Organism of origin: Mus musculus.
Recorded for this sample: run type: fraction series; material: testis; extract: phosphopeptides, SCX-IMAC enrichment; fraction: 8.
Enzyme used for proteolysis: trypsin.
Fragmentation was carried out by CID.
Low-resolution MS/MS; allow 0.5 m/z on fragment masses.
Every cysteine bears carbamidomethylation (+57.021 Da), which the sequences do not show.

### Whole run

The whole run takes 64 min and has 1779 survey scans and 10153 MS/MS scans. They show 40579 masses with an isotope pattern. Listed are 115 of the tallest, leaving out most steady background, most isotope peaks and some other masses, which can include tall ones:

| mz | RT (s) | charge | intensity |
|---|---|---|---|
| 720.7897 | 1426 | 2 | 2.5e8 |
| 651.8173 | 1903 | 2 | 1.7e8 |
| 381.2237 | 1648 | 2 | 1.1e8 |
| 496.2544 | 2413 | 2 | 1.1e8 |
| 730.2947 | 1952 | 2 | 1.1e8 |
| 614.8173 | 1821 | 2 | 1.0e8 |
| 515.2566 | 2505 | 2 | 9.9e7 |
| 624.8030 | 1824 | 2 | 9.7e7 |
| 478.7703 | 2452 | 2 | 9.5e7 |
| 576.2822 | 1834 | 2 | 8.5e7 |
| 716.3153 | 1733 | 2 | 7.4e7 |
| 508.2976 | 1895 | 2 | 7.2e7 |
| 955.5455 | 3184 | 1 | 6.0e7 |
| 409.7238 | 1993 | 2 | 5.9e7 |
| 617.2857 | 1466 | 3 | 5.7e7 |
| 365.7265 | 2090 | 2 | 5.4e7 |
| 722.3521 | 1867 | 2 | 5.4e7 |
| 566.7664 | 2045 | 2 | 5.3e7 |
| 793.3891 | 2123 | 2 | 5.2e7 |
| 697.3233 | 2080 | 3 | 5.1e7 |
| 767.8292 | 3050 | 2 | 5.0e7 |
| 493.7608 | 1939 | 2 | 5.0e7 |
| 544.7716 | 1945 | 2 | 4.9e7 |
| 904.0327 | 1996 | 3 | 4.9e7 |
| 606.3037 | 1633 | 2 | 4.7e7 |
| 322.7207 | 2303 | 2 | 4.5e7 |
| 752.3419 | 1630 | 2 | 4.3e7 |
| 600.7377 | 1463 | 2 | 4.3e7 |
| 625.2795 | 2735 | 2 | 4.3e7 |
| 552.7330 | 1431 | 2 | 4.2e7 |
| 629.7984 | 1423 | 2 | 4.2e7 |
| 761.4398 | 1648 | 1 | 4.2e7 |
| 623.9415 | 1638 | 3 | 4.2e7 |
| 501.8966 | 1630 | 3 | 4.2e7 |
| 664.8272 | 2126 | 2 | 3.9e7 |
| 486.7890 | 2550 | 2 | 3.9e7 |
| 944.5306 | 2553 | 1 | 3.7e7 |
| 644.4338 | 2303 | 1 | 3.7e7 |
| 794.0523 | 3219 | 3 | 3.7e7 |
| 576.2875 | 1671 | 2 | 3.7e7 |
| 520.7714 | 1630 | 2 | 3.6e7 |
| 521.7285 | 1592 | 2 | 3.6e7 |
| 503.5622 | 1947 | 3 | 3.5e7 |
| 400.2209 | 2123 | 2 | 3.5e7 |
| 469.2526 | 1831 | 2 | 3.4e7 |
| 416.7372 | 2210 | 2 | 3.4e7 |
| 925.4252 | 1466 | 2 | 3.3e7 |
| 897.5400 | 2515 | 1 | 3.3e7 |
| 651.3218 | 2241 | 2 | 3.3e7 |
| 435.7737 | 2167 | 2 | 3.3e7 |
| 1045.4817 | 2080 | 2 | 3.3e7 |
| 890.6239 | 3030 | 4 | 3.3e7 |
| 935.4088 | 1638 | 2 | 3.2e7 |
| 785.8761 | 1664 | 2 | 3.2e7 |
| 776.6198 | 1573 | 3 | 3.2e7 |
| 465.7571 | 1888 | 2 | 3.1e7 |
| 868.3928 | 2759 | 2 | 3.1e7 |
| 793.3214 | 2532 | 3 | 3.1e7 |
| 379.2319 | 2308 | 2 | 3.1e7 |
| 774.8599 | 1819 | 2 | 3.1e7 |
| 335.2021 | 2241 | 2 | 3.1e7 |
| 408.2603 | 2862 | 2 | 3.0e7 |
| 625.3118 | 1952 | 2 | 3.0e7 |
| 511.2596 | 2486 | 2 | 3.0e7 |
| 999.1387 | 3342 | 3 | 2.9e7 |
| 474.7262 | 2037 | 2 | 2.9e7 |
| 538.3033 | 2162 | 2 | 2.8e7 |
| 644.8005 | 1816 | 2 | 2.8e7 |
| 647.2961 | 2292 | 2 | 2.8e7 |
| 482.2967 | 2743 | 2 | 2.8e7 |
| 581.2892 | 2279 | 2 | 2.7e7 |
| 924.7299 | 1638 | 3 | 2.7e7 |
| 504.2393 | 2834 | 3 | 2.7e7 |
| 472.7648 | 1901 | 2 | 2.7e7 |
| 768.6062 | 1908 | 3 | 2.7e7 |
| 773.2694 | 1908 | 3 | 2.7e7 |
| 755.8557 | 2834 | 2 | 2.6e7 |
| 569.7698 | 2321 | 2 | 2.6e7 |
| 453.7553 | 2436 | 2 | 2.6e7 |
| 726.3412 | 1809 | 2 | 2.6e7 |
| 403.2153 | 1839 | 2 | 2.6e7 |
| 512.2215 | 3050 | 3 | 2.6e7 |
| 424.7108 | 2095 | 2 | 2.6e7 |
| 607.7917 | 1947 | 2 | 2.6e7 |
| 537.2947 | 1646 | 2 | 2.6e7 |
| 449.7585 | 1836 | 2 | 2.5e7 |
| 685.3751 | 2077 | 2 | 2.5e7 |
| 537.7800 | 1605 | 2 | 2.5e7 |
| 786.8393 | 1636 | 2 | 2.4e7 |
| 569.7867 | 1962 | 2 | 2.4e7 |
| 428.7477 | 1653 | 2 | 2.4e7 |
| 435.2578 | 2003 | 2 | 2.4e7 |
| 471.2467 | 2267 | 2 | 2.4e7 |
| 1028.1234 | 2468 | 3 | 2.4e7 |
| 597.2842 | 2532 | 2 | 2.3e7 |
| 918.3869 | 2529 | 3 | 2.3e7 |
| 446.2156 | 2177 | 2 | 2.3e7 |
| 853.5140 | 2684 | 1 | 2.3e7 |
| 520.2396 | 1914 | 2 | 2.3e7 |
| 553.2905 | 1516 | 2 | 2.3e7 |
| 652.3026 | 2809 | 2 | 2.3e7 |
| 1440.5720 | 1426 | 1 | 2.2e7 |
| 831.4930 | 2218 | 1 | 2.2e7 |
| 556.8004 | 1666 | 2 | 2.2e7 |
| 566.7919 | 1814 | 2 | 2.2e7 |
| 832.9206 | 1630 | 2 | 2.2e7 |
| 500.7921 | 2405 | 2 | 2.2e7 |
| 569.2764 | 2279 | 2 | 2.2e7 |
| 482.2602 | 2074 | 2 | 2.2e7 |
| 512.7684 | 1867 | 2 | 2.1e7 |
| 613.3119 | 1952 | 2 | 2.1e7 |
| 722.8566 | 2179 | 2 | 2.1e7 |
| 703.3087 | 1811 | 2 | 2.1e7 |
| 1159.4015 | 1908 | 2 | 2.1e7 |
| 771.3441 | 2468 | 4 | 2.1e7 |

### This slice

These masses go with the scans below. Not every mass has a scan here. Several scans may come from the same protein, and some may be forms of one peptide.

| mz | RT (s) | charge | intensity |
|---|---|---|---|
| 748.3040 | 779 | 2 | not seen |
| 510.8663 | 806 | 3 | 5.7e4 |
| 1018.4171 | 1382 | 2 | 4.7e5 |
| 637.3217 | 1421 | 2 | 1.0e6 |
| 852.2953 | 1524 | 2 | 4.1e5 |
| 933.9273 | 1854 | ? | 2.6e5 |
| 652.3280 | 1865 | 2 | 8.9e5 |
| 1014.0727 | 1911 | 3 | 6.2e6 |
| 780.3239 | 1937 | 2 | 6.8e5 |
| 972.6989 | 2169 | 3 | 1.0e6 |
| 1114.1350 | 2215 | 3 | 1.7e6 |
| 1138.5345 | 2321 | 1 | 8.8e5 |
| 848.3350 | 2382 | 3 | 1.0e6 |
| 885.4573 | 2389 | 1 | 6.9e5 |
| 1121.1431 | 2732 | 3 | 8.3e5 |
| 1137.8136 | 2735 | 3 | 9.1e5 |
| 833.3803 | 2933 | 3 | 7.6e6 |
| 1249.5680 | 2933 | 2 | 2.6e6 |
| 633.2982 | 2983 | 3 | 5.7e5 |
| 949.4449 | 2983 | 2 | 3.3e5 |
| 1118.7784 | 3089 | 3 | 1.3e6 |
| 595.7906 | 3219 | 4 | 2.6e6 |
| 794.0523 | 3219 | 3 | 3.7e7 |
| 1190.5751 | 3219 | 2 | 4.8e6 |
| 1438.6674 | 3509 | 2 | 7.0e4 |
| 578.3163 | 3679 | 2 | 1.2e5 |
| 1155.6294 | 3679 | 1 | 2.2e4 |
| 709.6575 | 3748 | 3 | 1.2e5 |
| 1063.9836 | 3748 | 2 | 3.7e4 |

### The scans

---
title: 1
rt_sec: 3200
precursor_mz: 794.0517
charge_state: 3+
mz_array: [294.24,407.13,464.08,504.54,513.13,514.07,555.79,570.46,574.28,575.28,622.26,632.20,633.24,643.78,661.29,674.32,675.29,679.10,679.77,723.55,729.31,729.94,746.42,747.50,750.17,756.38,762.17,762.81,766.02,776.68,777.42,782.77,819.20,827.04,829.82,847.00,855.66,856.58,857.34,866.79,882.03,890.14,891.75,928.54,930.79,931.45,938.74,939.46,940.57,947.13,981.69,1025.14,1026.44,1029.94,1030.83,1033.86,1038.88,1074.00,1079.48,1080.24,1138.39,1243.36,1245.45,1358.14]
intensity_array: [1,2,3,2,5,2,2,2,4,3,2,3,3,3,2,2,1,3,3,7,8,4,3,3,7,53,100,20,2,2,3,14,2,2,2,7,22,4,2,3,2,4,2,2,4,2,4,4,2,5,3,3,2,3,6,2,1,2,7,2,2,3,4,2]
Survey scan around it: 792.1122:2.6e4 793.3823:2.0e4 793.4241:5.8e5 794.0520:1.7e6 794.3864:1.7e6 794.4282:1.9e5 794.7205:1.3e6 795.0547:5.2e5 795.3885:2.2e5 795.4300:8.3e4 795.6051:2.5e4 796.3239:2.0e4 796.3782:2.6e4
Peak identities:
| m/z | ion |
|---|---|
| 632.20 | y6 |
| 679.10 | y13^2+ |
| 890.14 | b17-H3PO4^2+ |
Top candidate: HS[+79.9663]SIS[+79.9663]PVRLPLNSSLGAELSR
P(correct): 0.45
Lower-ranked matches: HSS[+79.9663]IS[+79.9663]PVRLPLNSSLGAELSR, probability 0.35
Too few site-determining ions to place the modification firmly.
From: Cyclin-dependent kinase 12 (Cdk12, Q14AX6), if the peptide is right

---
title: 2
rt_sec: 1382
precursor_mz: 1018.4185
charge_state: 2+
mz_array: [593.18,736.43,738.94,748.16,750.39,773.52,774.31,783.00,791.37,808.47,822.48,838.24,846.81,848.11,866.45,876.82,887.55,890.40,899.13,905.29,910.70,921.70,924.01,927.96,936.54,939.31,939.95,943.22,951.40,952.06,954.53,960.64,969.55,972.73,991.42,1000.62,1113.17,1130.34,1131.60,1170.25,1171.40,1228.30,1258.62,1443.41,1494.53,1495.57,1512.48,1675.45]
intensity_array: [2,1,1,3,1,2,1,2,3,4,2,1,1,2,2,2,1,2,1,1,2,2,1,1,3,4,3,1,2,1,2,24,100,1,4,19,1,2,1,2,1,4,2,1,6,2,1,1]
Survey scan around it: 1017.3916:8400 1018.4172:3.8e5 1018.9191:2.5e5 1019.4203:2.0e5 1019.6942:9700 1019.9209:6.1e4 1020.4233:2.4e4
Peak identities:
| m/z | ion |
|---|---|
| 593.18 | y7 |
| 1170.25 | y12 |
| 1494.53 | y15 |
| 939.31 | y18^2+ |
| 1228.30 | b11 |
| 1443.41 | b13 |
| 791.37 | y9-NH3 |
| 890.40 | y18-H3PO4^2+ |
| 1130.34 | b11-H3PO4 |
| 969.55 | parent-H3PO4^2+ |
| 1171.40 | y12 iso1 |
| 1495.57 | y15 iso1 |
Top candidate: TGSES[+79.9663]PKVCSDQSSGSGTGK
P(correct): 0.75
Lower-ranked matches: TGS[+79.9663]ESPKVCSDQSSGSGTGK, probability 0.20
Too few site-determining ions to place the modification firmly.
From: Axin-1 (Axin1, O35625)

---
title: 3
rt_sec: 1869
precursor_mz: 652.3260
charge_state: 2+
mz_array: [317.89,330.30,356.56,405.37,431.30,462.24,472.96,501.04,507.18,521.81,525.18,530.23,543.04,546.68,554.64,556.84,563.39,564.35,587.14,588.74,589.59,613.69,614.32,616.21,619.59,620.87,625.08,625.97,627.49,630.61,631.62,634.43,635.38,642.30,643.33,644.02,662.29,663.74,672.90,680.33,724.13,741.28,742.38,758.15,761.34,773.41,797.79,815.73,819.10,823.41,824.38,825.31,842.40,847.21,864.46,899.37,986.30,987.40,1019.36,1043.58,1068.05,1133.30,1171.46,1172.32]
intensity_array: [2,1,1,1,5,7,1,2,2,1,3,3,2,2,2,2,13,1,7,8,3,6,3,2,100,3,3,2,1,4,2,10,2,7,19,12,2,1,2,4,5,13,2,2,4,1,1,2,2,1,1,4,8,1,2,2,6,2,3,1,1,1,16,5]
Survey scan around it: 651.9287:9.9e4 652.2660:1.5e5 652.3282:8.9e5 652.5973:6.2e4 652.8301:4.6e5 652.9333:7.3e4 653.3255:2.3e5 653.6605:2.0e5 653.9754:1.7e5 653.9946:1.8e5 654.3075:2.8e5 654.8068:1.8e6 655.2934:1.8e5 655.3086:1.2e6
Peak identities:
| m/z | ion |
|---|---|
| 462.24 | y5 |
| 563.39 | y6 |
| 761.34 | y8 |
| 1019.36 | y10 |
| 642.30 | b6 |
| 741.28 | b7 |
| 842.40 | b8 |
| 899.37 | b9 |
| 986.30 | b10 |
| 1171.46 | b12 |
| 525.18 | b5-H2O |
| 825.31 | b8-NH3 |
| 614.32 | a6 |
| 643.33 | parent-H2O^2+ |
| 564.35 | y6 iso1 |
| 742.38 | b7 iso1 |
| 987.40 | b10 iso1 |
| 1172.32 | b12 iso1 |
Top candidate: GLNEEVVTGSGKN
P(correct): 0.99
From: ATP-dependent RNA helicase DDX4 (Ddx4, Q61496)

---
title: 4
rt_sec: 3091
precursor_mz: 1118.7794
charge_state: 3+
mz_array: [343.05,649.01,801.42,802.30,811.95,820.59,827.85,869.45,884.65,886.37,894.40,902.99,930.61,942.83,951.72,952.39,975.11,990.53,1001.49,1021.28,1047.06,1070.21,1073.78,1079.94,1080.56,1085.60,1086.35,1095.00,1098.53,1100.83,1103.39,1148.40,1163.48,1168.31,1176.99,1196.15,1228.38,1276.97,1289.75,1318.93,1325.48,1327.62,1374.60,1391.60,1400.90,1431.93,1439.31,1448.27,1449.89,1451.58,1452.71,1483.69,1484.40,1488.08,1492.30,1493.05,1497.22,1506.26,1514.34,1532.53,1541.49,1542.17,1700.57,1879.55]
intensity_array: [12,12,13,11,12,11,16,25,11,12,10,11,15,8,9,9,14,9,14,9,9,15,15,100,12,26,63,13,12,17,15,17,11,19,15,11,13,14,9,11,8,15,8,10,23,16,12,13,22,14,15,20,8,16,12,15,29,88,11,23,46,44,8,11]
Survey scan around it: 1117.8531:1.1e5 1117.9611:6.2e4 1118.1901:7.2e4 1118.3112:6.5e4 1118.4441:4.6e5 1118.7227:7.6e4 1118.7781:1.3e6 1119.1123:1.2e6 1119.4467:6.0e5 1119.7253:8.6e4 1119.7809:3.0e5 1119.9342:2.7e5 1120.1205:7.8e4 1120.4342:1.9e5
Peak identities:
| m/z | ion |
|---|---|
| 343.05 | y3 |
| 801.42 | y7 |
| 930.61 | y8 |
| 1001.49 | y9 |
| 1148.40 | y10 |
| 1451.58 | y13 |
| 1079.94 | y18^2+ |
| 952.39 | b8 |
| 827.85 | b13^2+ |
| 951.72 | b15^2+ |
| 1103.39 | b18^2+ |
| 1176.99 | b19^2+ |
| 1276.97 | b21^2+ |
| 1327.62 | b22^2+ |
| 1449.89 | b24^2+ |
| 1506.26 | b25^2+ |
| 1196.15 | y21-H3PO4^2+ |
| 869.45 | b14-H2O^2+ |
| 902.99 | b15-H3PO4^2+ |
| 942.83 | b15-H2O^2+ |
| 1163.48 | b20-H3PO4^2+ |
| 1400.90 | b24-H3PO4^2+ |
| 1497.22 | b25-H2O^2+ |
| 1493.05 | b26-H3PO4^2+ |
| 1532.53 | b26-H2O^2+ |
| 1541.49 | b26^2+ or b27-H3PO4^2+ |
| 1452.71 | y13 iso1 |
Top candidate: RTDS[+79.9663]THSSNES[+79.9663]EYTFSSEFAETEDIAPR picked at isotope +1
P(correct): 0.15
Lower-ranked matches: RTDSTHS[+79.9663]SNES[+79.9663]EYTFSSEFAETEDIAPR picked at isotope +1, probability 0.10; RTDST[+79.9663]HSSNES[+79.9663]EYTFSSEFAETEDIAPR picked at isotope +1, probability 0.10; RTDSTHSS[+79.9663]NES[+79.9663]EYTFSSEFAETEDIAPR picked at isotope +1, probability 0.05
Too few site-determining ions to place the modification firmly.
From: Unconventional myosin-Va (Myo5a, Q99104), if the peptide is right

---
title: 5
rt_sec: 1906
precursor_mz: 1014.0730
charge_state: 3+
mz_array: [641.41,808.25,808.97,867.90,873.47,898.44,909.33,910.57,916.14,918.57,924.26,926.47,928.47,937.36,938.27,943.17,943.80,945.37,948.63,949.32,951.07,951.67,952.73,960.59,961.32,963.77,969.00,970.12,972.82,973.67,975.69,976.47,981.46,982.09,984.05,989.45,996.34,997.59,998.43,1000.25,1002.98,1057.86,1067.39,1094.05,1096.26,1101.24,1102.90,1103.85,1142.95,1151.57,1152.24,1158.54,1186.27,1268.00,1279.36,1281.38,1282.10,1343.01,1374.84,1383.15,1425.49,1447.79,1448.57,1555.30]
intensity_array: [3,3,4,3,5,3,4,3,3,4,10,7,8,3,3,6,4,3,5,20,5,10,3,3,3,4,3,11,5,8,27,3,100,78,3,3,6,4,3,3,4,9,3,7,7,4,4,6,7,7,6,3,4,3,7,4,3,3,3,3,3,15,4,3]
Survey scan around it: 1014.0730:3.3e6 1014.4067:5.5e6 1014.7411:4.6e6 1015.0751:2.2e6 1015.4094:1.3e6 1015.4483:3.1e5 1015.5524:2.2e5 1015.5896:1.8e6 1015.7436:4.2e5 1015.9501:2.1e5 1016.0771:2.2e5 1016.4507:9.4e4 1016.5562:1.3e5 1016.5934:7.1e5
Peak identities:
| m/z | ion |
|---|---|
| 926.47 | y9 |
| 1151.57 | y22^2+ |
| 937.36 | b17^2+ |
| 1057.86 | b20^2+ |
| 924.26 | b18-H3PO4^2+ |
| 973.67 | b19-H3PO4^2+ |
| 928.47 | b17-H2O^2+ or y26^3+ |
| 1447.79 | b28^2+ or y27-H2O^2+ |
| 981.46 | parent-H3PO4^3+ |
Top candidate: AGEKGES[+79.9663]PACS[+79.9663]DHESGNAVASTSTAGFQK
P(correct): 0.75
Lower-ranked matches: AGEKGES[+79.9663]PACSDHES[+79.9663]GNAVASTSTAGFQK, probability 0.20
Too few site-determining ions to place the modification firmly.
From: MCG1035416 (mCG_1035416, A0ABJ3HKR0)

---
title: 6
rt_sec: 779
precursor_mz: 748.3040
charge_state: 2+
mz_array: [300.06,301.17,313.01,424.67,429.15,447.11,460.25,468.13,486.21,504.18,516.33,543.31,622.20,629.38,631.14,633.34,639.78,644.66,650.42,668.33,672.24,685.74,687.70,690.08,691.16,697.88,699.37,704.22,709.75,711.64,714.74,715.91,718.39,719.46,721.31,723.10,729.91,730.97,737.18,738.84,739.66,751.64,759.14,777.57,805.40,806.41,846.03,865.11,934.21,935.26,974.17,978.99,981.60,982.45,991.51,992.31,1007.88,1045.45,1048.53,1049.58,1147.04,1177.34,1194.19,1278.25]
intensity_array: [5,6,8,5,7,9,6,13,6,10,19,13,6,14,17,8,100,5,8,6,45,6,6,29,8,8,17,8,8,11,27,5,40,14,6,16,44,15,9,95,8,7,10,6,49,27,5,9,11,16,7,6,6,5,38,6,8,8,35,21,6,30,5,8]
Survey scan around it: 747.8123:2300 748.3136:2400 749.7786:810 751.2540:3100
Peak identities:
| m/z | ion |
|---|---|
| 301.17 | y3 |
| 516.33 | y5 |
| 718.39 | y7 |
| 805.40 | y8 |
| 991.51 | y10 |
| 1048.53 | y11 |
| 1177.34 | y12 |
| 639.78 | y13^2+ |
| 447.11 | b4 |
| 504.18 | b5 |
| 300.06 | b3-H2O |
| 429.15 | b4-H2O |
| 486.21 | b5-H2O |
| 543.31 | b6-H2O |
| 672.24 | b7-H2O |
| 738.84 | parent-H2O^2+ |
| 719.46 | y7 iso1 |
| 806.41 | y8 iso1 |
| 992.31 | y10 iso1 |
| 1049.58 | y11 iso1 |
Top candidate: SETEGGESSDSQGPK picked at isotope +1
P(correct): 0.90
From: ATP-dependent RNA helicase DDX4 (Ddx4, Q61496)

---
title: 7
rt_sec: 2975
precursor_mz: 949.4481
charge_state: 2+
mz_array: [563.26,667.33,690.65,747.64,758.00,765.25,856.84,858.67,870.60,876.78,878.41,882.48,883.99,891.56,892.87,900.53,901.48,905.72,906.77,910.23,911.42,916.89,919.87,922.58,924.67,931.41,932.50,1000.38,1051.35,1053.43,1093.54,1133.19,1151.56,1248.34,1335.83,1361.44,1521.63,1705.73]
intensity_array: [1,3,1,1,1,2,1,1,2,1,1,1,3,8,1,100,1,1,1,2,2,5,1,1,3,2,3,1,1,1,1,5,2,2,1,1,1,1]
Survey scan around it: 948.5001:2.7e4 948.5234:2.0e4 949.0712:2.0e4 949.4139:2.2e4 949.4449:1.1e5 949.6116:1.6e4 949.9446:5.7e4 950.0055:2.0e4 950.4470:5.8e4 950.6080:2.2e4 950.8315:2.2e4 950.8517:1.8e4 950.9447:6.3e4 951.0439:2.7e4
Peak identities:
| m/z | ion |
|---|---|
| 1248.34 | y11 |
| 765.25 | b7 |
| 667.33 | b7-H3PO4 |
| 924.67 | b10-H3PO4 |
| 1053.43 | b11-H3PO4 |
| 900.53 | parent-H3PO4^2+ |
Top candidate: ARAAS[+79.9663]LDGAEEALWTTR
P(correct): 0.90
From: Long-chain-fatty-acid--CoA ligase ACSBG1 (Acsbg1, Q99PU5)

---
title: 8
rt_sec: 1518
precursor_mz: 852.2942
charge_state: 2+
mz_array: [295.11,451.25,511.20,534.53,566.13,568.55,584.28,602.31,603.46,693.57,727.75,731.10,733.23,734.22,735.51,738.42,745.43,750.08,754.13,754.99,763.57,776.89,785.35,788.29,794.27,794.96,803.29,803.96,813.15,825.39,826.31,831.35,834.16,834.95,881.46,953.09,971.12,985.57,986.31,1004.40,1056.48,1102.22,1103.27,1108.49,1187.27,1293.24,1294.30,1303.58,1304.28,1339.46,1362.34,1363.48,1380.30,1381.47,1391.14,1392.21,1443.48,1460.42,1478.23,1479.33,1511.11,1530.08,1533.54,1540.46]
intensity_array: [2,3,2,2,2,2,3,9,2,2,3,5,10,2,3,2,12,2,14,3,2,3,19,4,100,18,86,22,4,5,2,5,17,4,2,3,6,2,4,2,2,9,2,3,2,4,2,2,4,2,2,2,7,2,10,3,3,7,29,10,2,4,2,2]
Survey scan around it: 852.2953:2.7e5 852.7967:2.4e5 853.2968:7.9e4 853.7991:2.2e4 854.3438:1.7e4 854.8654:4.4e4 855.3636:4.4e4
Peak identities:
| m/z | ion |
|---|---|
| 451.25 | y3 |
| 566.13 | y4 |
| 733.23 | y5 |
| 1102.22 | y8 |
| 1304.28 | y10 |
| 1391.14 | y11 |
| 1478.23 | y12 |
| 788.29 | y13^2+ |
| 602.31 | b6 |
| 971.12 | b9 |
| 750.08 | y6-H3PO4 |
| 1293.24 | y11-H3PO4 |
| 1380.30 | y12-H3PO4 |
| 1460.42 | y12-H2O |
| 295.11 | b3-H2O |
| 584.28 | b6-H2O |
| 953.09 | b9-H2O |
| 803.29 | parent-H3PO4^2+ |
| 603.46 | b6 iso1 |
| 734.22 | y5 iso1 |
| 1103.27 | y8 iso1 |
| 1294.30 | y11-H3PO4 iso1 |
| 1381.47 | y12-H3PO4 iso1 |
| 1392.21 | y11 iso1 |
| 1479.33 | y12 iso1 |
Top candidate: KPSSSDS[+79.9663]SDS[+79.9663]DFER
P(correct): 0.60
Lower-ranked matches: KPSSSDSS[+79.9663]DS[+79.9663]DFER, probability 0.35
Too few site-determining ions to place the modification firmly.
From: DNA topoisomerase 2-alpha (Top2a, Q01320)

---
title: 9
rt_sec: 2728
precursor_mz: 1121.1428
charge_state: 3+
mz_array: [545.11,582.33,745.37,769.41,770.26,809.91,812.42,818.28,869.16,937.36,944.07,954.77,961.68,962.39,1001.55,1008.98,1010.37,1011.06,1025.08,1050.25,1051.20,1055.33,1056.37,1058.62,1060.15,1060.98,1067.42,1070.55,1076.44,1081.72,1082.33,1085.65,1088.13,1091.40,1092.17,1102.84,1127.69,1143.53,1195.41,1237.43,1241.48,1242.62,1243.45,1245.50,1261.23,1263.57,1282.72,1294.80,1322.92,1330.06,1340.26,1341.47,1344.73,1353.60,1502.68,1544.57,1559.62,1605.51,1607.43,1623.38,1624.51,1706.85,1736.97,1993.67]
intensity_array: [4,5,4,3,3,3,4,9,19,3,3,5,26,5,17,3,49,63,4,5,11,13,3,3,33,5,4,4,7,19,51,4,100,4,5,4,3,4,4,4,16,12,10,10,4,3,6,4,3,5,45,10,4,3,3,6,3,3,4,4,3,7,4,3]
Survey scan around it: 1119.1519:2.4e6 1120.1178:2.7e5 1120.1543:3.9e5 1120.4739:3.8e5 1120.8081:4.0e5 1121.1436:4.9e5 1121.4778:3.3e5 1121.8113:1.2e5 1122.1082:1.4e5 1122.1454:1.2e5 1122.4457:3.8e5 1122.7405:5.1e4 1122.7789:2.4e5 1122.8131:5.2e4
Peak identities:
| m/z | ion |
|---|---|
| 1237.43 | y10 |
| 818.28 | y14^2+ |
| 869.16 | y15^2+ |
| 1010.37 | y18^2+ |
| 1060.15 | y19^2+ |
| 1623.38 | y30^2+ |
| 1082.33 | y30^3+ |
| 1241.48 | b12 |
| 1340.26 | b13 |
| 812.42 | b16^2+ |
| 1607.43 | b30^2+ |
| 937.36 | y8-H3PO4 |
| 1353.60 | y12-H3PO4 |
| 769.41 | y14-H3PO4^2+ |
| 1051.20 | y19-H2O^2+ |
| 1067.42 | y20-H3PO4^2+ |
| 1706.85 | b17-H2O |
| 961.68 | y18-H3PO4^2+ or y17^2+ |
| 1001.55 | y28^3+ or y18-H2O^2+ |
| 1088.13 | parent-H3PO4^3+ |
Top candidate: NKDS[+79.9663]ASDTASAIVPSVTPSVDSDDESFS[+79.9663]KDK picked at isotope +2
P(correct): 0.10
Lower-ranked matches: NKDSAS[+79.9663]DTASAIVPSVTPSVDSDDESFS[+79.9663]KDK picked at isotope +2, probability 0.10; NKDS[+79.9663]ASDTASAIVPSVTPSVDSDDES[+79.9663]FSKDK picked at isotope +2, probability 0.10; NKDSAS[+79.9663]DTASAIVPSVTPSVDSDDES[+79.9663]FSKDK picked at isotope +2, probability 0.10
Too few site-determining ions to place the modification firmly.
From: Rab11 family-interacting protein 1 (Rab11fip1, Q9D620), if the peptide is right

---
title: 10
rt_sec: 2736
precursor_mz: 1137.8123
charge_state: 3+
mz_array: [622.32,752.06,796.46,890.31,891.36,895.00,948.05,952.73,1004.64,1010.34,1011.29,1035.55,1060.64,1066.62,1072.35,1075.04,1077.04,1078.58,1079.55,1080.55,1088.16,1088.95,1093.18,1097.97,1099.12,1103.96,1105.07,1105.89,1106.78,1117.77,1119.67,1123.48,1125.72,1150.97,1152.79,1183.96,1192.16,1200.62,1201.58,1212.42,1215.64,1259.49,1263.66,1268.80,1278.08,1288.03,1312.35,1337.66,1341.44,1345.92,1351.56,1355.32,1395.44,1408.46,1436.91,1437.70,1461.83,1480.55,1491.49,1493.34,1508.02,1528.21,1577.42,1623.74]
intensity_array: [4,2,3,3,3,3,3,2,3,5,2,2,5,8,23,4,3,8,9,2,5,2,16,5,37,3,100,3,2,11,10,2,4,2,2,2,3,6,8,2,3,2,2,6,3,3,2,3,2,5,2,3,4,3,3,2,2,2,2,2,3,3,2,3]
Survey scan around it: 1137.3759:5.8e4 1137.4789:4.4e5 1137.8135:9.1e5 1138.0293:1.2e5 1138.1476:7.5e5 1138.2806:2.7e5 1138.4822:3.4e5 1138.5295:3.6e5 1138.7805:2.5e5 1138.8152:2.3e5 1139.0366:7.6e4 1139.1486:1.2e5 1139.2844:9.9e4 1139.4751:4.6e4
Peak identities:
| m/z | ion |
|---|---|
| 622.32 | y6 |
| 1212.42 | y12 |
| 1341.44 | y13 |
| 1623.74 | y16 |
| 948.05 | y18^2+ |
| 1004.64 | y19^2+ |
| 1117.77 | y21^2+ |
| 1351.56 | y24^2+ |
| 1436.91 | y26^2+ |
| 1577.42 | y28^2+ |
| 1010.34 | b8 |
| 1035.55 | b17^2+ |
| 1528.21 | y28-H3PO4^2+ |
| 1079.55 | b9-H3PO4 |
| 1150.97 | b20-H3PO4^2+ |
| 1105.07 | parent-H3PO4^3+ |
| 1011.29 | b8 iso1 |
| 1080.55 | b9-H3PO4 iso1 |
Top candidate: TRNS[+79.9663]GIWDS[+79.9663]PELDRNPAEEASSSEPAGSYK picked at isotope +1
P(correct): 0.70
Lower-ranked matches: T[+79.9663]RNSGIWDS[+79.9663]PELDRNPAEEASSSEPAGSYK picked at isotope +1, probability 0.25
Too few site-determining ions to place the modification firmly.
From: Rho guanine nucleotide exchange factor 11 (Arhgef11, Q68FM7)

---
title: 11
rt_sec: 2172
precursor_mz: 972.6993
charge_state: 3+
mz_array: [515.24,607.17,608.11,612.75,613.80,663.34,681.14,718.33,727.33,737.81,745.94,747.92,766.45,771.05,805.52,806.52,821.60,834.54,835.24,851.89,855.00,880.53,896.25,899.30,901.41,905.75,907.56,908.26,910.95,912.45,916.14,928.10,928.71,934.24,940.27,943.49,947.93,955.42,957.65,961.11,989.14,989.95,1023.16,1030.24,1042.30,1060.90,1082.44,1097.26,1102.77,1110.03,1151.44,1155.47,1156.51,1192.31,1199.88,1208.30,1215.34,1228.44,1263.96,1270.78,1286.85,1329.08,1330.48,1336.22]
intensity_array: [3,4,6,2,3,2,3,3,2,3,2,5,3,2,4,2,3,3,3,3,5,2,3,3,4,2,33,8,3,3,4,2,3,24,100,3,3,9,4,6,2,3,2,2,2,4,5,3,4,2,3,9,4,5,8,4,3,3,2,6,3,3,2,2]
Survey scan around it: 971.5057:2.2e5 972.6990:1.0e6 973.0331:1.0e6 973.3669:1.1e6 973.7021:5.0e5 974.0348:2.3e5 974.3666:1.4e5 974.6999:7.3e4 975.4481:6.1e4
Peak identities:
| m/z | ion |
|---|---|
| 607.17 | y5 |
| 1151.44 | y10 |
| 1199.88 | y21^2+ |
| 1263.96 | y22^2+ |
| 681.14 | b5 |
| 1192.31 | b10 |
| 1155.47 | b20^2+ |
| 940.27 | parent-H3PO4^3+ |
Top candidate: MEEKYGGDS[+79.9663]DHPS[+79.9663]DGETSVQPMMTK
P(correct): 0.30
Lower-ranked matches: MEEKY[+79.9663]GGDSDHPS[+79.9663]DGETSVQPMMTK, probability 0.10; MEEKYGGDS[+79.9663]DHPSDGETS[+79.9663]VQPMMTK, probability 0.05
Too few site-determining ions to place the modification firmly.
From: Microprocessor complex subunit DGCR8 (Dgcr8, Q9EQM6), if the peptide is right

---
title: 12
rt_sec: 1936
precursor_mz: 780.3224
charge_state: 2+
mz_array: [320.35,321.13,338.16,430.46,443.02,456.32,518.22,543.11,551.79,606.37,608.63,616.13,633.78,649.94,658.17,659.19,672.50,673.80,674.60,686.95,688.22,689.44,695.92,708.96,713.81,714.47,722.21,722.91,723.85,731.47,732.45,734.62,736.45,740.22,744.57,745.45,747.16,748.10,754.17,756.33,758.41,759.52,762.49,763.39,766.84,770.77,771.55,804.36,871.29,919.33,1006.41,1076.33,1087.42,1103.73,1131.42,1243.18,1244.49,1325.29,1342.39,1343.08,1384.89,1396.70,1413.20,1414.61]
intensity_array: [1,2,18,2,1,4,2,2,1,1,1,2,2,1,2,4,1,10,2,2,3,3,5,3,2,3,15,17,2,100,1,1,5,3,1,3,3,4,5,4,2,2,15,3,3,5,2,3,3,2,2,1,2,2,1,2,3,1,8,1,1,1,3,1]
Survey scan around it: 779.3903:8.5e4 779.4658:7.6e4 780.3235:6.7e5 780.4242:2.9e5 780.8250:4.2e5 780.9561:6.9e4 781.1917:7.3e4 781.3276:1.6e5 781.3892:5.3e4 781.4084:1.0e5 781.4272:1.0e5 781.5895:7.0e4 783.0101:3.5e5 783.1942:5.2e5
Peak identities:
| m/z | ion |
|---|---|
| 430.46 | y4 |
| 689.44 | y6 |
| 804.36 | y7 |
| 919.33 | y8 |
| 722.91 | y12^2+ |
| 756.33 | b6 |
| 871.29 | b7 |
| 1342.39 | b11 |
| 673.80 | y12-H3PO4^2+ |
| 456.32 | b4-H3PO4 |
| 543.11 | b5-H3PO4 |
| 1244.49 | b11-H3PO4 |
| 731.47 | parent-H3PO4^2+ |
Top candidate: DRS[+79.9663]DSDDQMLVAK
P(correct): 0.80
Lower-ranked matches: DRSDS[+79.9663]DDQMLVAK, probability 0.15
Too few site-determining ions to place the modification firmly.
From: G patch domain-containing protein 2 (Gpatch2, Q7TQC7)

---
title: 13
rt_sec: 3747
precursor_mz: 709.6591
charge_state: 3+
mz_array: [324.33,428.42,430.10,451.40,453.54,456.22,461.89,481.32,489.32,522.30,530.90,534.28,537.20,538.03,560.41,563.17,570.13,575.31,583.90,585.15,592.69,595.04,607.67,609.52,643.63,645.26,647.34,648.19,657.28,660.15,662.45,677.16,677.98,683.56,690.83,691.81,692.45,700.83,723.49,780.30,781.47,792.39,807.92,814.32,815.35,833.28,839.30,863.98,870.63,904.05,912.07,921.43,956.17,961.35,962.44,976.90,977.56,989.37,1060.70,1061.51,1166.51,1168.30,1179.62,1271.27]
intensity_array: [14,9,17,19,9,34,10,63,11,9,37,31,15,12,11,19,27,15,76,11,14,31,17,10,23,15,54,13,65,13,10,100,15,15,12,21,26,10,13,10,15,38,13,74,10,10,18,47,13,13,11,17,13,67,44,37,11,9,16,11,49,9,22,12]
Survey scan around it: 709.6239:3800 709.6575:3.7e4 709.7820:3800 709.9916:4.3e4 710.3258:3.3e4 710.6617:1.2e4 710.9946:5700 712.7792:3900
Peak identities:
| m/z | ion |
|---|---|
| 647.34 | y5 |
| 324.33 | y5^2+ |
| 814.32 | y6 |
| 961.35 | y7 |
| 481.32 | y7^2+ |
| 530.90 | y8^2+ |
| 595.04 | y9^2+ |
| 956.17 | y15^2+ |
| 645.26 | b6 |
| 792.39 | b7 |
| 534.28 | b9^2+ |
| 1166.51 | b10 |
| 583.90 | b10^2+ |
| 657.28 | b11^2+ |
| 976.90 | b16^2+ |
| 921.43 | b8-H2O |
| 691.81 | b12-H3PO4^2+ |
| 780.30 | b13-H2O^2+ |
| 677.16 | parent-H3PO4^3+ |
| 648.19 | y5 iso1 |
| 815.35 | y6 iso1 |
| 962.44 | y7 iso1 |
Top candidate: SEAKDNFFQVFS[+79.9663]PVFER
P(correct): 0.99
From: DnaJ homolog subfamily C member 2 (Dnajc2, P54103)

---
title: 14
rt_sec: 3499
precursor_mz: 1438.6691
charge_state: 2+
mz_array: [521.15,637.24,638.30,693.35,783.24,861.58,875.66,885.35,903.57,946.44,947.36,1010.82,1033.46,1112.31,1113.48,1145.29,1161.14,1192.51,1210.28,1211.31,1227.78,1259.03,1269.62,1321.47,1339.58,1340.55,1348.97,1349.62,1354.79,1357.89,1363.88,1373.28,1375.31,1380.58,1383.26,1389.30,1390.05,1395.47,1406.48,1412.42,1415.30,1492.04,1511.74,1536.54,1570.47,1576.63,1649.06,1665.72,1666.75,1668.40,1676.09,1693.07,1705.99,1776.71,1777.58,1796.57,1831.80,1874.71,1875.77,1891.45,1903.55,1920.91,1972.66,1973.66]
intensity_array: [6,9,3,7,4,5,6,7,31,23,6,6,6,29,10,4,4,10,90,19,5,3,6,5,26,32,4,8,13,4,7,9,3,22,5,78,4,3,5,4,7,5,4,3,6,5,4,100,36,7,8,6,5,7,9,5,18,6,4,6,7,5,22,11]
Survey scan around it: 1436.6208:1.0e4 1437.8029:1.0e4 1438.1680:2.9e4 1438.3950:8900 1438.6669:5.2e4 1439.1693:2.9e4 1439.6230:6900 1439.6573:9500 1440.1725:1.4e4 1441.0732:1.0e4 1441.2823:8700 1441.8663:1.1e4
Peak identities:
| m/z | ion |
|---|---|
| 637.24 | y5 |
| 946.44 | y8 |
| 1210.28 | y10 |
| 1536.54 | y14 |
| 1972.66 | y18 |
| 693.35 | b6 |
| 903.57 | b8 |
| 1339.58 | b12 |
| 1665.72 | b16 |
| 1112.31 | y10-H3PO4 |
| 1192.51 | y10-H2O |
| 1777.58 | y17-H3PO4 |
| 1874.71 | y18-H3PO4 |
| 885.35 | b8-H2O |
| 1831.80 | b18-H3PO4 |
| 875.66 | a8 |
| 1389.30 | parent-H3PO4^2+ |
| 638.30 | y5 iso1 |
| 947.36 | y8 iso1 |
| 1211.31 | y10 iso1 |
| 1666.75 | b16 iso1 |
| 1973.66 | y18 iso1 |
Top candidate: HLLTDLPLPPELPGGDPS[+79.9663]PPDS[+79.9663]PEPK picked at isotope +1
P(correct): 0.90
From: Cyclin-dependent kinase 12 (Cdk12, Q14AX6)

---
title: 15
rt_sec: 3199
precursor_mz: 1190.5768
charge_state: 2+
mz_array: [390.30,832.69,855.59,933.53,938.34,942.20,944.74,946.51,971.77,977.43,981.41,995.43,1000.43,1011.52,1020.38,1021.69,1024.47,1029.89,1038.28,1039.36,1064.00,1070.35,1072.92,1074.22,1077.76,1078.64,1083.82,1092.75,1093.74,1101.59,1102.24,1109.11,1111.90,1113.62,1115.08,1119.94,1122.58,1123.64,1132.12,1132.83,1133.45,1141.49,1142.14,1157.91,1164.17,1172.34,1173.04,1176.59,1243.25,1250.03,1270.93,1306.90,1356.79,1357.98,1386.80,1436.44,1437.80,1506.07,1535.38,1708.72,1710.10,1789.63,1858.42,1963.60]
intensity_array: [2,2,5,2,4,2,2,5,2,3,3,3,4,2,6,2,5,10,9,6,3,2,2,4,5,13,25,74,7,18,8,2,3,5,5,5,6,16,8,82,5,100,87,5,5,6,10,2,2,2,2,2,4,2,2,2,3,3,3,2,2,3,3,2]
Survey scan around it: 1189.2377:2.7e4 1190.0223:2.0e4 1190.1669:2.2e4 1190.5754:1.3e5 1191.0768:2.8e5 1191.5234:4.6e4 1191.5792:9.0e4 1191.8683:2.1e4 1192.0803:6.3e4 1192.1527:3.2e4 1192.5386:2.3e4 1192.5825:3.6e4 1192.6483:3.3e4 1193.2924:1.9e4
Peak identities:
| m/z | ion |
|---|---|
| 1356.79 | y13 |
| 1078.64 | y19^2+ |
| 1024.47 | b8 |
| 1029.89 | y19-H3PO4^2+ |
| 1141.49 | parent-H3PO4^2+ |
| 1357.98 | y13 iso1 |
Top candidate: HSS[+79.9663]IS[+79.9663]PVRLPLNSSLGAELSR
P(correct): 0.50
Lower-ranked matches: HS[+79.9663]SIS[+79.9663]PVRLPLNSSLGAELSR, probability 0.20
Too few site-determining ions to place the modification firmly.
From: Cyclin-dependent kinase 12 (Cdk12, Q14AX6), if the peptide is right

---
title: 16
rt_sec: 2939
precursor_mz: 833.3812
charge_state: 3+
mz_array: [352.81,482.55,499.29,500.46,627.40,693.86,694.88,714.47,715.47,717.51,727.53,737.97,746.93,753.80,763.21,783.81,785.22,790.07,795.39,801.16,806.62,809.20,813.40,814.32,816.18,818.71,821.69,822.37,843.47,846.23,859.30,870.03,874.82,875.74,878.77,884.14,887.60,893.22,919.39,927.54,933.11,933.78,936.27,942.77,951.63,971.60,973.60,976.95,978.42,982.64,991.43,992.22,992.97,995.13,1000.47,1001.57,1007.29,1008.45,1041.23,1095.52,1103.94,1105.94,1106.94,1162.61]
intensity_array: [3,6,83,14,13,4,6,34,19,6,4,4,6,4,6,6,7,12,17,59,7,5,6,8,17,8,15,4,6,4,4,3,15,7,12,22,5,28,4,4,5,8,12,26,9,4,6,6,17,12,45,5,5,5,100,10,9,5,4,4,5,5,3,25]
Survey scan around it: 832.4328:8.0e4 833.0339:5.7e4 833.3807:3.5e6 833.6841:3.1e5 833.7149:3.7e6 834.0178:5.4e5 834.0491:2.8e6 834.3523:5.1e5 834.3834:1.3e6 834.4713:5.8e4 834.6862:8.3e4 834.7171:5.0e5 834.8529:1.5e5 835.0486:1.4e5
Peak identities:
| m/z | ion |
|---|---|
| 499.29 | y4 |
| 627.40 | y5 |
| 714.47 | y6 |
| 813.40 | y7 |
| 1001.57 | y9 |
| 976.95 | y17^2+ |
| 1103.94 | y19^2+ |
| 1007.29 | b8 |
| 843.47 | b14^2+ |
| 893.22 | b15^2+ |
| 936.27 | b16^2+ |
| 1000.47 | b17^2+ |
| 1105.94 | b19^2+ |
| 1162.61 | b20^2+ |
| 795.39 | y7-H2O |
| 884.14 | b15-H2O^2+ |
| 887.60 | b16-H3PO4^2+ |
| 951.63 | b17-H3PO4^2+ |
| 991.43 | b17-H2O^2+ |
| 801.16 | parent-H3PO4^3+ |
| 500.46 | y4 iso1 |
| 715.47 | y6 iso1 |
| 1008.45 | b8 iso1 |
Top candidate: KYSS[+79.9663]CSTIFLDDSTVSQPNLR
P(correct): 0.35
Lower-ranked matches: KYS[+79.9663]SCSTIFLDDSTVSQPNLR, probability 0.35; KYSSCS[+79.9663]TIFLDDSTVSQPNLR, probability 0.10; KY[+79.9663]SSCSTIFLDDSTVSQPNLR, probability 0.05
Too few site-determining ions to place the modification firmly.
From: Cyclin-Y-like protein 1 (Ccnyl1, D3YUJ3)

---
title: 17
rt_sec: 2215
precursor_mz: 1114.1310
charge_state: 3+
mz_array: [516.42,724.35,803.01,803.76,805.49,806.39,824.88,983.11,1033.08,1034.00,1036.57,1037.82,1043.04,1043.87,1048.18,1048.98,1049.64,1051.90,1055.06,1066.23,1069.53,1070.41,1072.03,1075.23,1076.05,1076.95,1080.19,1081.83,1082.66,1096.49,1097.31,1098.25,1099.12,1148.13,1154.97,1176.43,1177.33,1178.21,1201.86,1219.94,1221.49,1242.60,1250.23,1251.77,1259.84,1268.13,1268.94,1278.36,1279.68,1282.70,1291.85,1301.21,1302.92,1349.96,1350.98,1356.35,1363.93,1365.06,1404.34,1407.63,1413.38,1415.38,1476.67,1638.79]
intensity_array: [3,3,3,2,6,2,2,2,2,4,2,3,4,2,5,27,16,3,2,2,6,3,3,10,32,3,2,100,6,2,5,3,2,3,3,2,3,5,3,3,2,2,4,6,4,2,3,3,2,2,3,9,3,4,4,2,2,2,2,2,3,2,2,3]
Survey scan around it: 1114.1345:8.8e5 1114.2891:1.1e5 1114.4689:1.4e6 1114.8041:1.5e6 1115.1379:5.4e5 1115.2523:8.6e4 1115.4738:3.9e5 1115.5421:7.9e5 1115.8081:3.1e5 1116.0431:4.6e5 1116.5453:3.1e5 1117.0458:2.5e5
Peak identities:
| m/z | ion |
|---|---|
| 1048.18 | y11 |
| 1177.33 | y12 |
| 1278.36 | y13 |
| 1221.49 | y22^2+ |
| 1349.96 | y25^2+ |
| 1076.05 | y19-H2O^2+ |
| 1301.21 | y25-H3PO4^2+ |
| 1154.97 | b22-H3PO4^2+ |
| 1363.93 | b26-H3PO4^2+ |
| 1081.83 | parent-H3PO4^3+ |
Top candidate: GLNEEVVTGSGKNS[+79.9663]WKS[+79.9663]ETEGGESSDSQGPK
P(correct): 0.70
Lower-ranked matches: GLNEEVVTGS[+79.9663]GKNSWKS[+79.9663]ETEGGESSDSQGPK, probability 0.15; GLNEEVVTGSGKNS[+79.9663]WKSET[+79.9663]EGGESSDSQGPK, probability 0.05; GLNEEVVTGS[+79.9663]GKNS[+79.9663]WKSETEGGESSDSQGPK, probability 0.05
Too few site-determining ions to place the modification firmly.
From: ATP-dependent RNA helicase DDX4 (Ddx4, Q61496)

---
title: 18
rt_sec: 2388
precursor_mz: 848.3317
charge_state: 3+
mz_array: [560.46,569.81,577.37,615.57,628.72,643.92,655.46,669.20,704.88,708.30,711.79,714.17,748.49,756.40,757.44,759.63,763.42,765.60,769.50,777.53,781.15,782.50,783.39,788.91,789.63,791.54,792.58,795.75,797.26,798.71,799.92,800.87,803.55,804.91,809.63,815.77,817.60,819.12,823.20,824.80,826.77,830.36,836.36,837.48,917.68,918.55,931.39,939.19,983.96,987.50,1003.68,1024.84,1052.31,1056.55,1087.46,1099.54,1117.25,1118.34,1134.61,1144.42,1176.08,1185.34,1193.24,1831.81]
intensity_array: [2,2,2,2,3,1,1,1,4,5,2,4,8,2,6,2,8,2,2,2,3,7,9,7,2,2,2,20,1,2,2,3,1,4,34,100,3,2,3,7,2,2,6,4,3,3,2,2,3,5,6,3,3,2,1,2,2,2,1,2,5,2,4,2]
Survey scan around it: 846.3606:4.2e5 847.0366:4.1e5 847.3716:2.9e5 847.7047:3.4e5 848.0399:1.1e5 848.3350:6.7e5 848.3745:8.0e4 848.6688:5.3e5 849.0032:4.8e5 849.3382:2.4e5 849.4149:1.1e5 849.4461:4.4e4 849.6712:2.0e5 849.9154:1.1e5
Peak identities:
| m/z | ion |
|---|---|
| 1052.31 | y19^2+ |
| 1193.24 | y22^2+ |
| 795.75 | y22^3+ |
| 824.80 | y23^3+ |
| 1087.46 | b12 |
| 918.55 | b18^2+ |
| 983.96 | b19^2+ |
| 931.39 | y17-H3PO4^2+ |
| 1003.68 | y19-H3PO4^2+ |
| 704.88 | b15-H2O^2+ |
| 804.91 | b17-H3PO4^2+ |
| 1176.08 | b23-H2O^2+ |
| 815.77 | parent-H3PO4^3+ |
Top candidate: ASPALGSGHHDGS[+79.9663]GDS[+79.9663]LEMSSLDR
P(correct): 0.85
Lower-ranked matches: ASPALGS[+79.9663]GHHDGS[+79.9663]GDSLEMSSLDR, probability 0.05; ASPALGS[+79.9663]GHHDGSGDS[+79.9663]LEMSSLDR, probability 0.05
Too few site-determining ions to place the modification firmly.
From: Mitochondrial import receptor subunit TOM70 (Tomm70, Q9CZW5)

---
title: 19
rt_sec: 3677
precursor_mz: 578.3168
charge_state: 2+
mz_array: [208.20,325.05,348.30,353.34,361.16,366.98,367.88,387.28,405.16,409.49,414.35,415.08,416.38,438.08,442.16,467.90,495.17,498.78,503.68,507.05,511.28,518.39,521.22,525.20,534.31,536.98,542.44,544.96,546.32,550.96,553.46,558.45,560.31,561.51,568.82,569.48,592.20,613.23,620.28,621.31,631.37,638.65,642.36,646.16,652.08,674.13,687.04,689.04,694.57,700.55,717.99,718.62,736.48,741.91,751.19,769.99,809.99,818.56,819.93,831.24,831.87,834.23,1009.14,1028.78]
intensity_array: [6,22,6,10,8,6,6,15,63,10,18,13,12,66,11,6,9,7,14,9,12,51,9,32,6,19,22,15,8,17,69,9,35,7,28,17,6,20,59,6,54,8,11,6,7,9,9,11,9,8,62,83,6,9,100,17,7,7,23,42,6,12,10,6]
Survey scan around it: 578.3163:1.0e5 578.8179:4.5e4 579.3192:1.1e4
Peak identities:
| m/z | ion |
|---|---|
| 405.16 | y3 |
| 518.39 | y4 |
| 631.37 | y5 |
| 718.62 | y6 |
| 831.24 | y7 |
| 416.38 | y7^2+ |
| 325.05 | b3 |
| 438.08 | b4 |
| 525.20 | b5 |
| 751.19 | b7 |
| 613.23 | y5-H2O |
| 507.05 | b5-H2O |
| 620.28 | b6-H2O |
| 569.48 | parent-H2O^2+ |
Top candidate: [-17.0265]-QNVLSLLEEK
P(correct): 0.99
From: Fibronectin type 3 and ankyrin repeat domains 1 protein (Fank1, Q9DAM9)

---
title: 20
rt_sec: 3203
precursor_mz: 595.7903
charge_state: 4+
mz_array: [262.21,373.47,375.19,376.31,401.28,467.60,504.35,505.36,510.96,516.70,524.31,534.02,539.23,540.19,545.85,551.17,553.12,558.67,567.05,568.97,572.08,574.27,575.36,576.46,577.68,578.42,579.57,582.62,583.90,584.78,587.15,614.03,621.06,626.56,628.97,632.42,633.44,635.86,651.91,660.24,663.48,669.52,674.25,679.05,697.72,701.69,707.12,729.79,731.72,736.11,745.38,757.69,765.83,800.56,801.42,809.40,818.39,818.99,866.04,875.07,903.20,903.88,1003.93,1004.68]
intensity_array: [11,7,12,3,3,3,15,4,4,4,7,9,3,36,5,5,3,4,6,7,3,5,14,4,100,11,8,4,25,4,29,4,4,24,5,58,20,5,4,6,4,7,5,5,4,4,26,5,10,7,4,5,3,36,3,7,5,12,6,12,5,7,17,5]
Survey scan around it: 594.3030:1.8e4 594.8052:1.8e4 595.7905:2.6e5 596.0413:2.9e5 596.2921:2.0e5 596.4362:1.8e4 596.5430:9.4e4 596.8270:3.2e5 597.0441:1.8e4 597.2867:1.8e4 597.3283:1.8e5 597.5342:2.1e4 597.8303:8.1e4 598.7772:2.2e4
Peak identities:
| m/z | ion |
|---|---|
| 262.21 | y2 |
| 375.19 | y3 |
| 504.35 | y4 |
| 575.36 | y5 |
| 632.42 | y6 |
| 745.38 | y7 |
| 679.05 | y13^2+ |
| 731.72 | b12^2+ |
| 818.39 | b14^2+ |
| 875.07 | b15^2+ |
| 583.90 | b15^3+ |
| 1003.93 | b18^2+ |
| 707.12 | b19^3+ |
| 574.27 | b5-H3PO4 |
| 568.97 | b10-H3PO4^2+ |
| 376.31 | y3 iso1 |
| 576.46 | y5 iso1 |
| 633.44 | y6 iso1 |
Top candidate: HS[+79.9663]SIS[+79.9663]PVRLPLNSSLGAELSR
P(correct): 0.40
Lower-ranked matches: HSS[+79.9663]IS[+79.9663]PVRLPLNSSLGAELSR, probability 0.30; HS[+79.9663]S[+79.9663]ISPVRLPLNSSLGAELSR, probability 0.05; HS[+79.9663]SISPVRLPLNS[+79.9663]SLGAELSR, probability 0.05
Too few site-determining ions to place the modification firmly.
From: Cyclin-dependent kinase 12 (Cdk12, Q14AX6), if the peptide is right

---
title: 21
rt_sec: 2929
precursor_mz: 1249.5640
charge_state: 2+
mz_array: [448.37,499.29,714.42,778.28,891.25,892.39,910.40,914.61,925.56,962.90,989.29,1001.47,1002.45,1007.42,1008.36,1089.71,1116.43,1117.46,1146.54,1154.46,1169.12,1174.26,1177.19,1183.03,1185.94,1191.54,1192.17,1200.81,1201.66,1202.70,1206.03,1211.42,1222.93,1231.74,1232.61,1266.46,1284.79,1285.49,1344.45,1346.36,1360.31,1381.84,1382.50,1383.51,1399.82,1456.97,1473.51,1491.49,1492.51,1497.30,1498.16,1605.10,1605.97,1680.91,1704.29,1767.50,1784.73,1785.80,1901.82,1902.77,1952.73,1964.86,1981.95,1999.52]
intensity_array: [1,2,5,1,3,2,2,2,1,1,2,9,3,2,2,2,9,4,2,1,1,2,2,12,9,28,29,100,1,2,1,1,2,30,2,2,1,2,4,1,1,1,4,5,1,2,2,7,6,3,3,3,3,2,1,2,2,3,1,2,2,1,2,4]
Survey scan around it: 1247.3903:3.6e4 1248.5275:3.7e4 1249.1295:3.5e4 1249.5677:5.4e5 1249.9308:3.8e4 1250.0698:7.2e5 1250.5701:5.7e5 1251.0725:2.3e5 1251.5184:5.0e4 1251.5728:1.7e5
Peak identities:
| m/z | ion |
|---|---|
| 499.29 | y4 |
| 714.42 | y6 |
| 1001.47 | y9 |
| 1116.43 | y10 |
| 1231.74 | y11 |
| 1344.45 | y12 |
| 1491.49 | y13 |
| 1952.73 | y17 |
| 1185.94 | y20^2+ |
| 1007.42 | b8 |
| 1382.50 | b11 |
| 1497.30 | b12 |
| 1784.73 | b15 |
| 1999.52 | b17 |
| 1473.51 | y13-H2O |
| 989.29 | b8-H2O |
| 1767.50 | b15-NH3 |
| 1901.82 | b17-H3PO4 |
| 1200.81 | parent-H3PO4^2+ |
| 1002.45 | y9 iso1 |
| 1008.36 | b8 iso1 |
| 1117.46 | y10 iso1 |
| 1232.61 | y11 iso1 |
| 1492.51 | y13 iso1 |
| 1498.16 | b12 iso1 |
| 1785.80 | b15 iso1 |
| 1902.77 | b17-H3PO4 iso1 |
Top candidate: KYSS[+79.9663]CSTIFLDDSTVSQPNLR
P(correct): 0.40
Lower-ranked matches: KYS[+79.9663]SCSTIFLDDSTVSQPNLR, probability 0.30; KYSSCS[+79.9663]TIFLDDSTVSQPNLR, probability 0.20; KYSSCST[+79.9663]IFLDDSTVSQPNLR, probability 0.05
Too few site-determining ions to place the modification firmly.
From: Cyclin-Y-like protein 1 (Ccnyl1, D3YUJ3)

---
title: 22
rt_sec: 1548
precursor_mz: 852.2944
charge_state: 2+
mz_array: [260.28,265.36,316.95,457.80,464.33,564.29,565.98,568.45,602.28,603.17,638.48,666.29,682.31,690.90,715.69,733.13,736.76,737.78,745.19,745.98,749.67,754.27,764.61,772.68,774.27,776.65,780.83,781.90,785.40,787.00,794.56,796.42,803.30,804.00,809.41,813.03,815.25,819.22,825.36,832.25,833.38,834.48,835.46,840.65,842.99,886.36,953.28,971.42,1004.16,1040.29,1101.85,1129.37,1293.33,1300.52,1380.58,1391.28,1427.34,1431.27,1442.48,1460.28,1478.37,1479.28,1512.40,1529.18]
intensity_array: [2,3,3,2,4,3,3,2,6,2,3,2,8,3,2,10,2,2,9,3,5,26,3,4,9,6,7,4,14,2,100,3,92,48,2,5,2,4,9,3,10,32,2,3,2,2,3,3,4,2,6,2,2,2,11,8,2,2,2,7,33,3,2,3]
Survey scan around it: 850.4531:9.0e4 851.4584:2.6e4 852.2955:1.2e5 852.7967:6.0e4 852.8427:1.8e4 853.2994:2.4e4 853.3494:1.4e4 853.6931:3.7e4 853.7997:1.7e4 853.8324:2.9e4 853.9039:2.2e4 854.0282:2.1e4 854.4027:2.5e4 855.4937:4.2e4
Peak identities:
| m/z | ion |
|---|---|
| 733.13 | y5 |
| 1391.28 | y11 |
| 1478.37 | y12 |
| 602.28 | b6 |
| 1004.16 | y8-H3PO4 |
| 1293.33 | y11-H3PO4 |
| 1460.28 | y12-H2O |
| 953.28 | b9-H2O |
| 1040.29 | b10-H3PO4 |
| 1431.27 | b13-H3PO4 |
| 1512.40 | b13-NH3 |
| 803.30 | parent-H3PO4^2+ |
| 603.17 | b6 iso1 |
| 1479.28 | y12 iso1 |
Top candidate: KPSSSDS[+79.9663]SDS[+79.9663]DFER
P(correct): 0.50
Lower-ranked matches: KPSSSDSS[+79.9663]DS[+79.9663]DFER, probability 0.30
Too few site-determining ions to place the modification firmly.
From: DNA topoisomerase 2-alpha (Top2a, Q01320), if the peptide is right

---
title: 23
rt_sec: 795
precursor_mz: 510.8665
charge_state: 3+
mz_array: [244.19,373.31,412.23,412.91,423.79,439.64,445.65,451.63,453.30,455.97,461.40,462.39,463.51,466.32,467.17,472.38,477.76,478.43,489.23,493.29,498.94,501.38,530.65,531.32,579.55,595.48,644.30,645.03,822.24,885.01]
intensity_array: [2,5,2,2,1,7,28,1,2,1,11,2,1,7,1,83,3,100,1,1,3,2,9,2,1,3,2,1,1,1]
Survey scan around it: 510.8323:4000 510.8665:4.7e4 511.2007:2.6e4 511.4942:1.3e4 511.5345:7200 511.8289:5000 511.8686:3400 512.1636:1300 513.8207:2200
Peak identities: -
Top candidate: unknown

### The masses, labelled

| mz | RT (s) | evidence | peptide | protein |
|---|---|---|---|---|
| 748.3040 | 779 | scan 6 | SETEGGESSDSQGPK picked at isotope +1 | Ddx4 |
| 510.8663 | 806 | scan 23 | unknown | - |
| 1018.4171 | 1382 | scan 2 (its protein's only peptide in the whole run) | TGSES[+79.9663]PKVCSDQSSGSGTGK (site uncertain) | Axin1 (rests on one peptide) |
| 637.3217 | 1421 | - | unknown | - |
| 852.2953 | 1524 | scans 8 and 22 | KPSSSDS[+79.9663]SDS[+79.9663]DFER (site uncertain) | Top2a |
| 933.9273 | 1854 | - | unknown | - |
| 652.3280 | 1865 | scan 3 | GLNEEVVTGSGKN | Ddx4 |
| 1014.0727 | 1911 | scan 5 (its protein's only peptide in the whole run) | AGEKGES[+79.9663]PACS[+79.9663]DHESGNAVASTSTAGFQK (site uncertain) | MCG1035416 (A0ABJ3HKR0) (rests on one peptide) |
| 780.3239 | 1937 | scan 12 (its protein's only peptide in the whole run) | DRS[+79.9663]DSDDQMLVAK (site uncertain) | Gpatch2 (rests on one peptide) |
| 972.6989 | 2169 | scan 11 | MEEKYGGDS[+79.9663]DHPS[+79.9663]DGETSVQPMMTK (only a guess) | Dgcr8, if the peptide is right |
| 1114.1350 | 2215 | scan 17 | GLNEEVVTGSGKNS[+79.9663]WKS[+79.9663]ETEGGESSDSQGPK (site uncertain) | Ddx4 |
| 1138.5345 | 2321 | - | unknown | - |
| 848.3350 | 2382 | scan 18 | ASPALGSGHHDGS[+79.9663]GDS[+79.9663]LEMSSLDR (site uncertain) | Tomm70 |
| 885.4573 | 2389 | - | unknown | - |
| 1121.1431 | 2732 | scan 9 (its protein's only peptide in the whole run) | NKDS[+79.9663]ASDTASAIVPSVTPSVDSDDESFS[+79.9663]KDK picked at isotope +2 (only a guess) | Rab11fip1, if the peptide is right (rests on one peptide) |
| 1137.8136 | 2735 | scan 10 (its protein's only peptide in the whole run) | TRNS[+79.9663]GIWDS[+79.9663]PELDRNPAEEASSSEPAGSYK picked at isotope +1 (site uncertain) | Arhgef11 (rests on one peptide) |
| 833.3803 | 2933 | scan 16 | KYSS[+79.9663]CSTIFLDDSTVSQPNLR (site uncertain) | Ccnyl1 |
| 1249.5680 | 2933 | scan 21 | KYSS[+79.9663]CSTIFLDDSTVSQPNLR (site uncertain) | Ccnyl1 |
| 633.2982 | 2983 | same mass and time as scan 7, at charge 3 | ARAAS[+79.9663]LDGAEEALWTTR | Acsbg1 |
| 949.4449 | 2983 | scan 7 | ARAAS[+79.9663]LDGAEEALWTTR | Acsbg1 |
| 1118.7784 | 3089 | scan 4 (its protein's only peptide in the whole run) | RTDS[+79.9663]THSSNES[+79.9663]EYTFSSEFAETEDIAPR picked at isotope +1 (only a guess) | Myo5a, if the peptide is right (rests on one peptide) |
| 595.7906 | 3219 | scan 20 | HS[+79.9663]SIS[+79.9663]PVRLPLNSSLGAELSR (only a guess) | Cdk12, if the peptide is right |
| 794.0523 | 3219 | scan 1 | HS[+79.9663]SIS[+79.9663]PVRLPLNSSLGAELSR (only a guess) | Cdk12, if the peptide is right |
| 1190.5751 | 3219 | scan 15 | HSS[+79.9663]IS[+79.9663]PVRLPLNSSLGAELSR (uncertain) | Cdk12, if the peptide is right |
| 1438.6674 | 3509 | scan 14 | HLLTDLPLPPELPGGDPS[+79.9663]PPDS[+79.9663]PEPK picked at isotope +1 | Cdk12 |
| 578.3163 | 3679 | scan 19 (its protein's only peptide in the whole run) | [-17.0265]-QNVLSLLEEK | Fank1 (rests on one peptide) |
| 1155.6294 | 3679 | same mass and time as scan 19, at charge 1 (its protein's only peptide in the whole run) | [-17.0265]-QNVLSLLEEK | Fank1 (rests on one peptide) |
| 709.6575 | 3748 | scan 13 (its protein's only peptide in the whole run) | SEAKDNFFQVFS[+79.9663]PVFER | Dnajc2 (rests on one peptide) |
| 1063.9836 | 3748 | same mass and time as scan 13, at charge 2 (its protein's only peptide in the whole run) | SEAKDNFFQVFS[+79.9663]PVFER | Dnajc2 (rests on one peptide) |

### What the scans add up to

- Scans 3, 6 and 17: 3 peptides of ATP-dependent RNA helicase DDX4 (Ddx4, Q61496). These scans cover residues 186-216 of its 702 residues.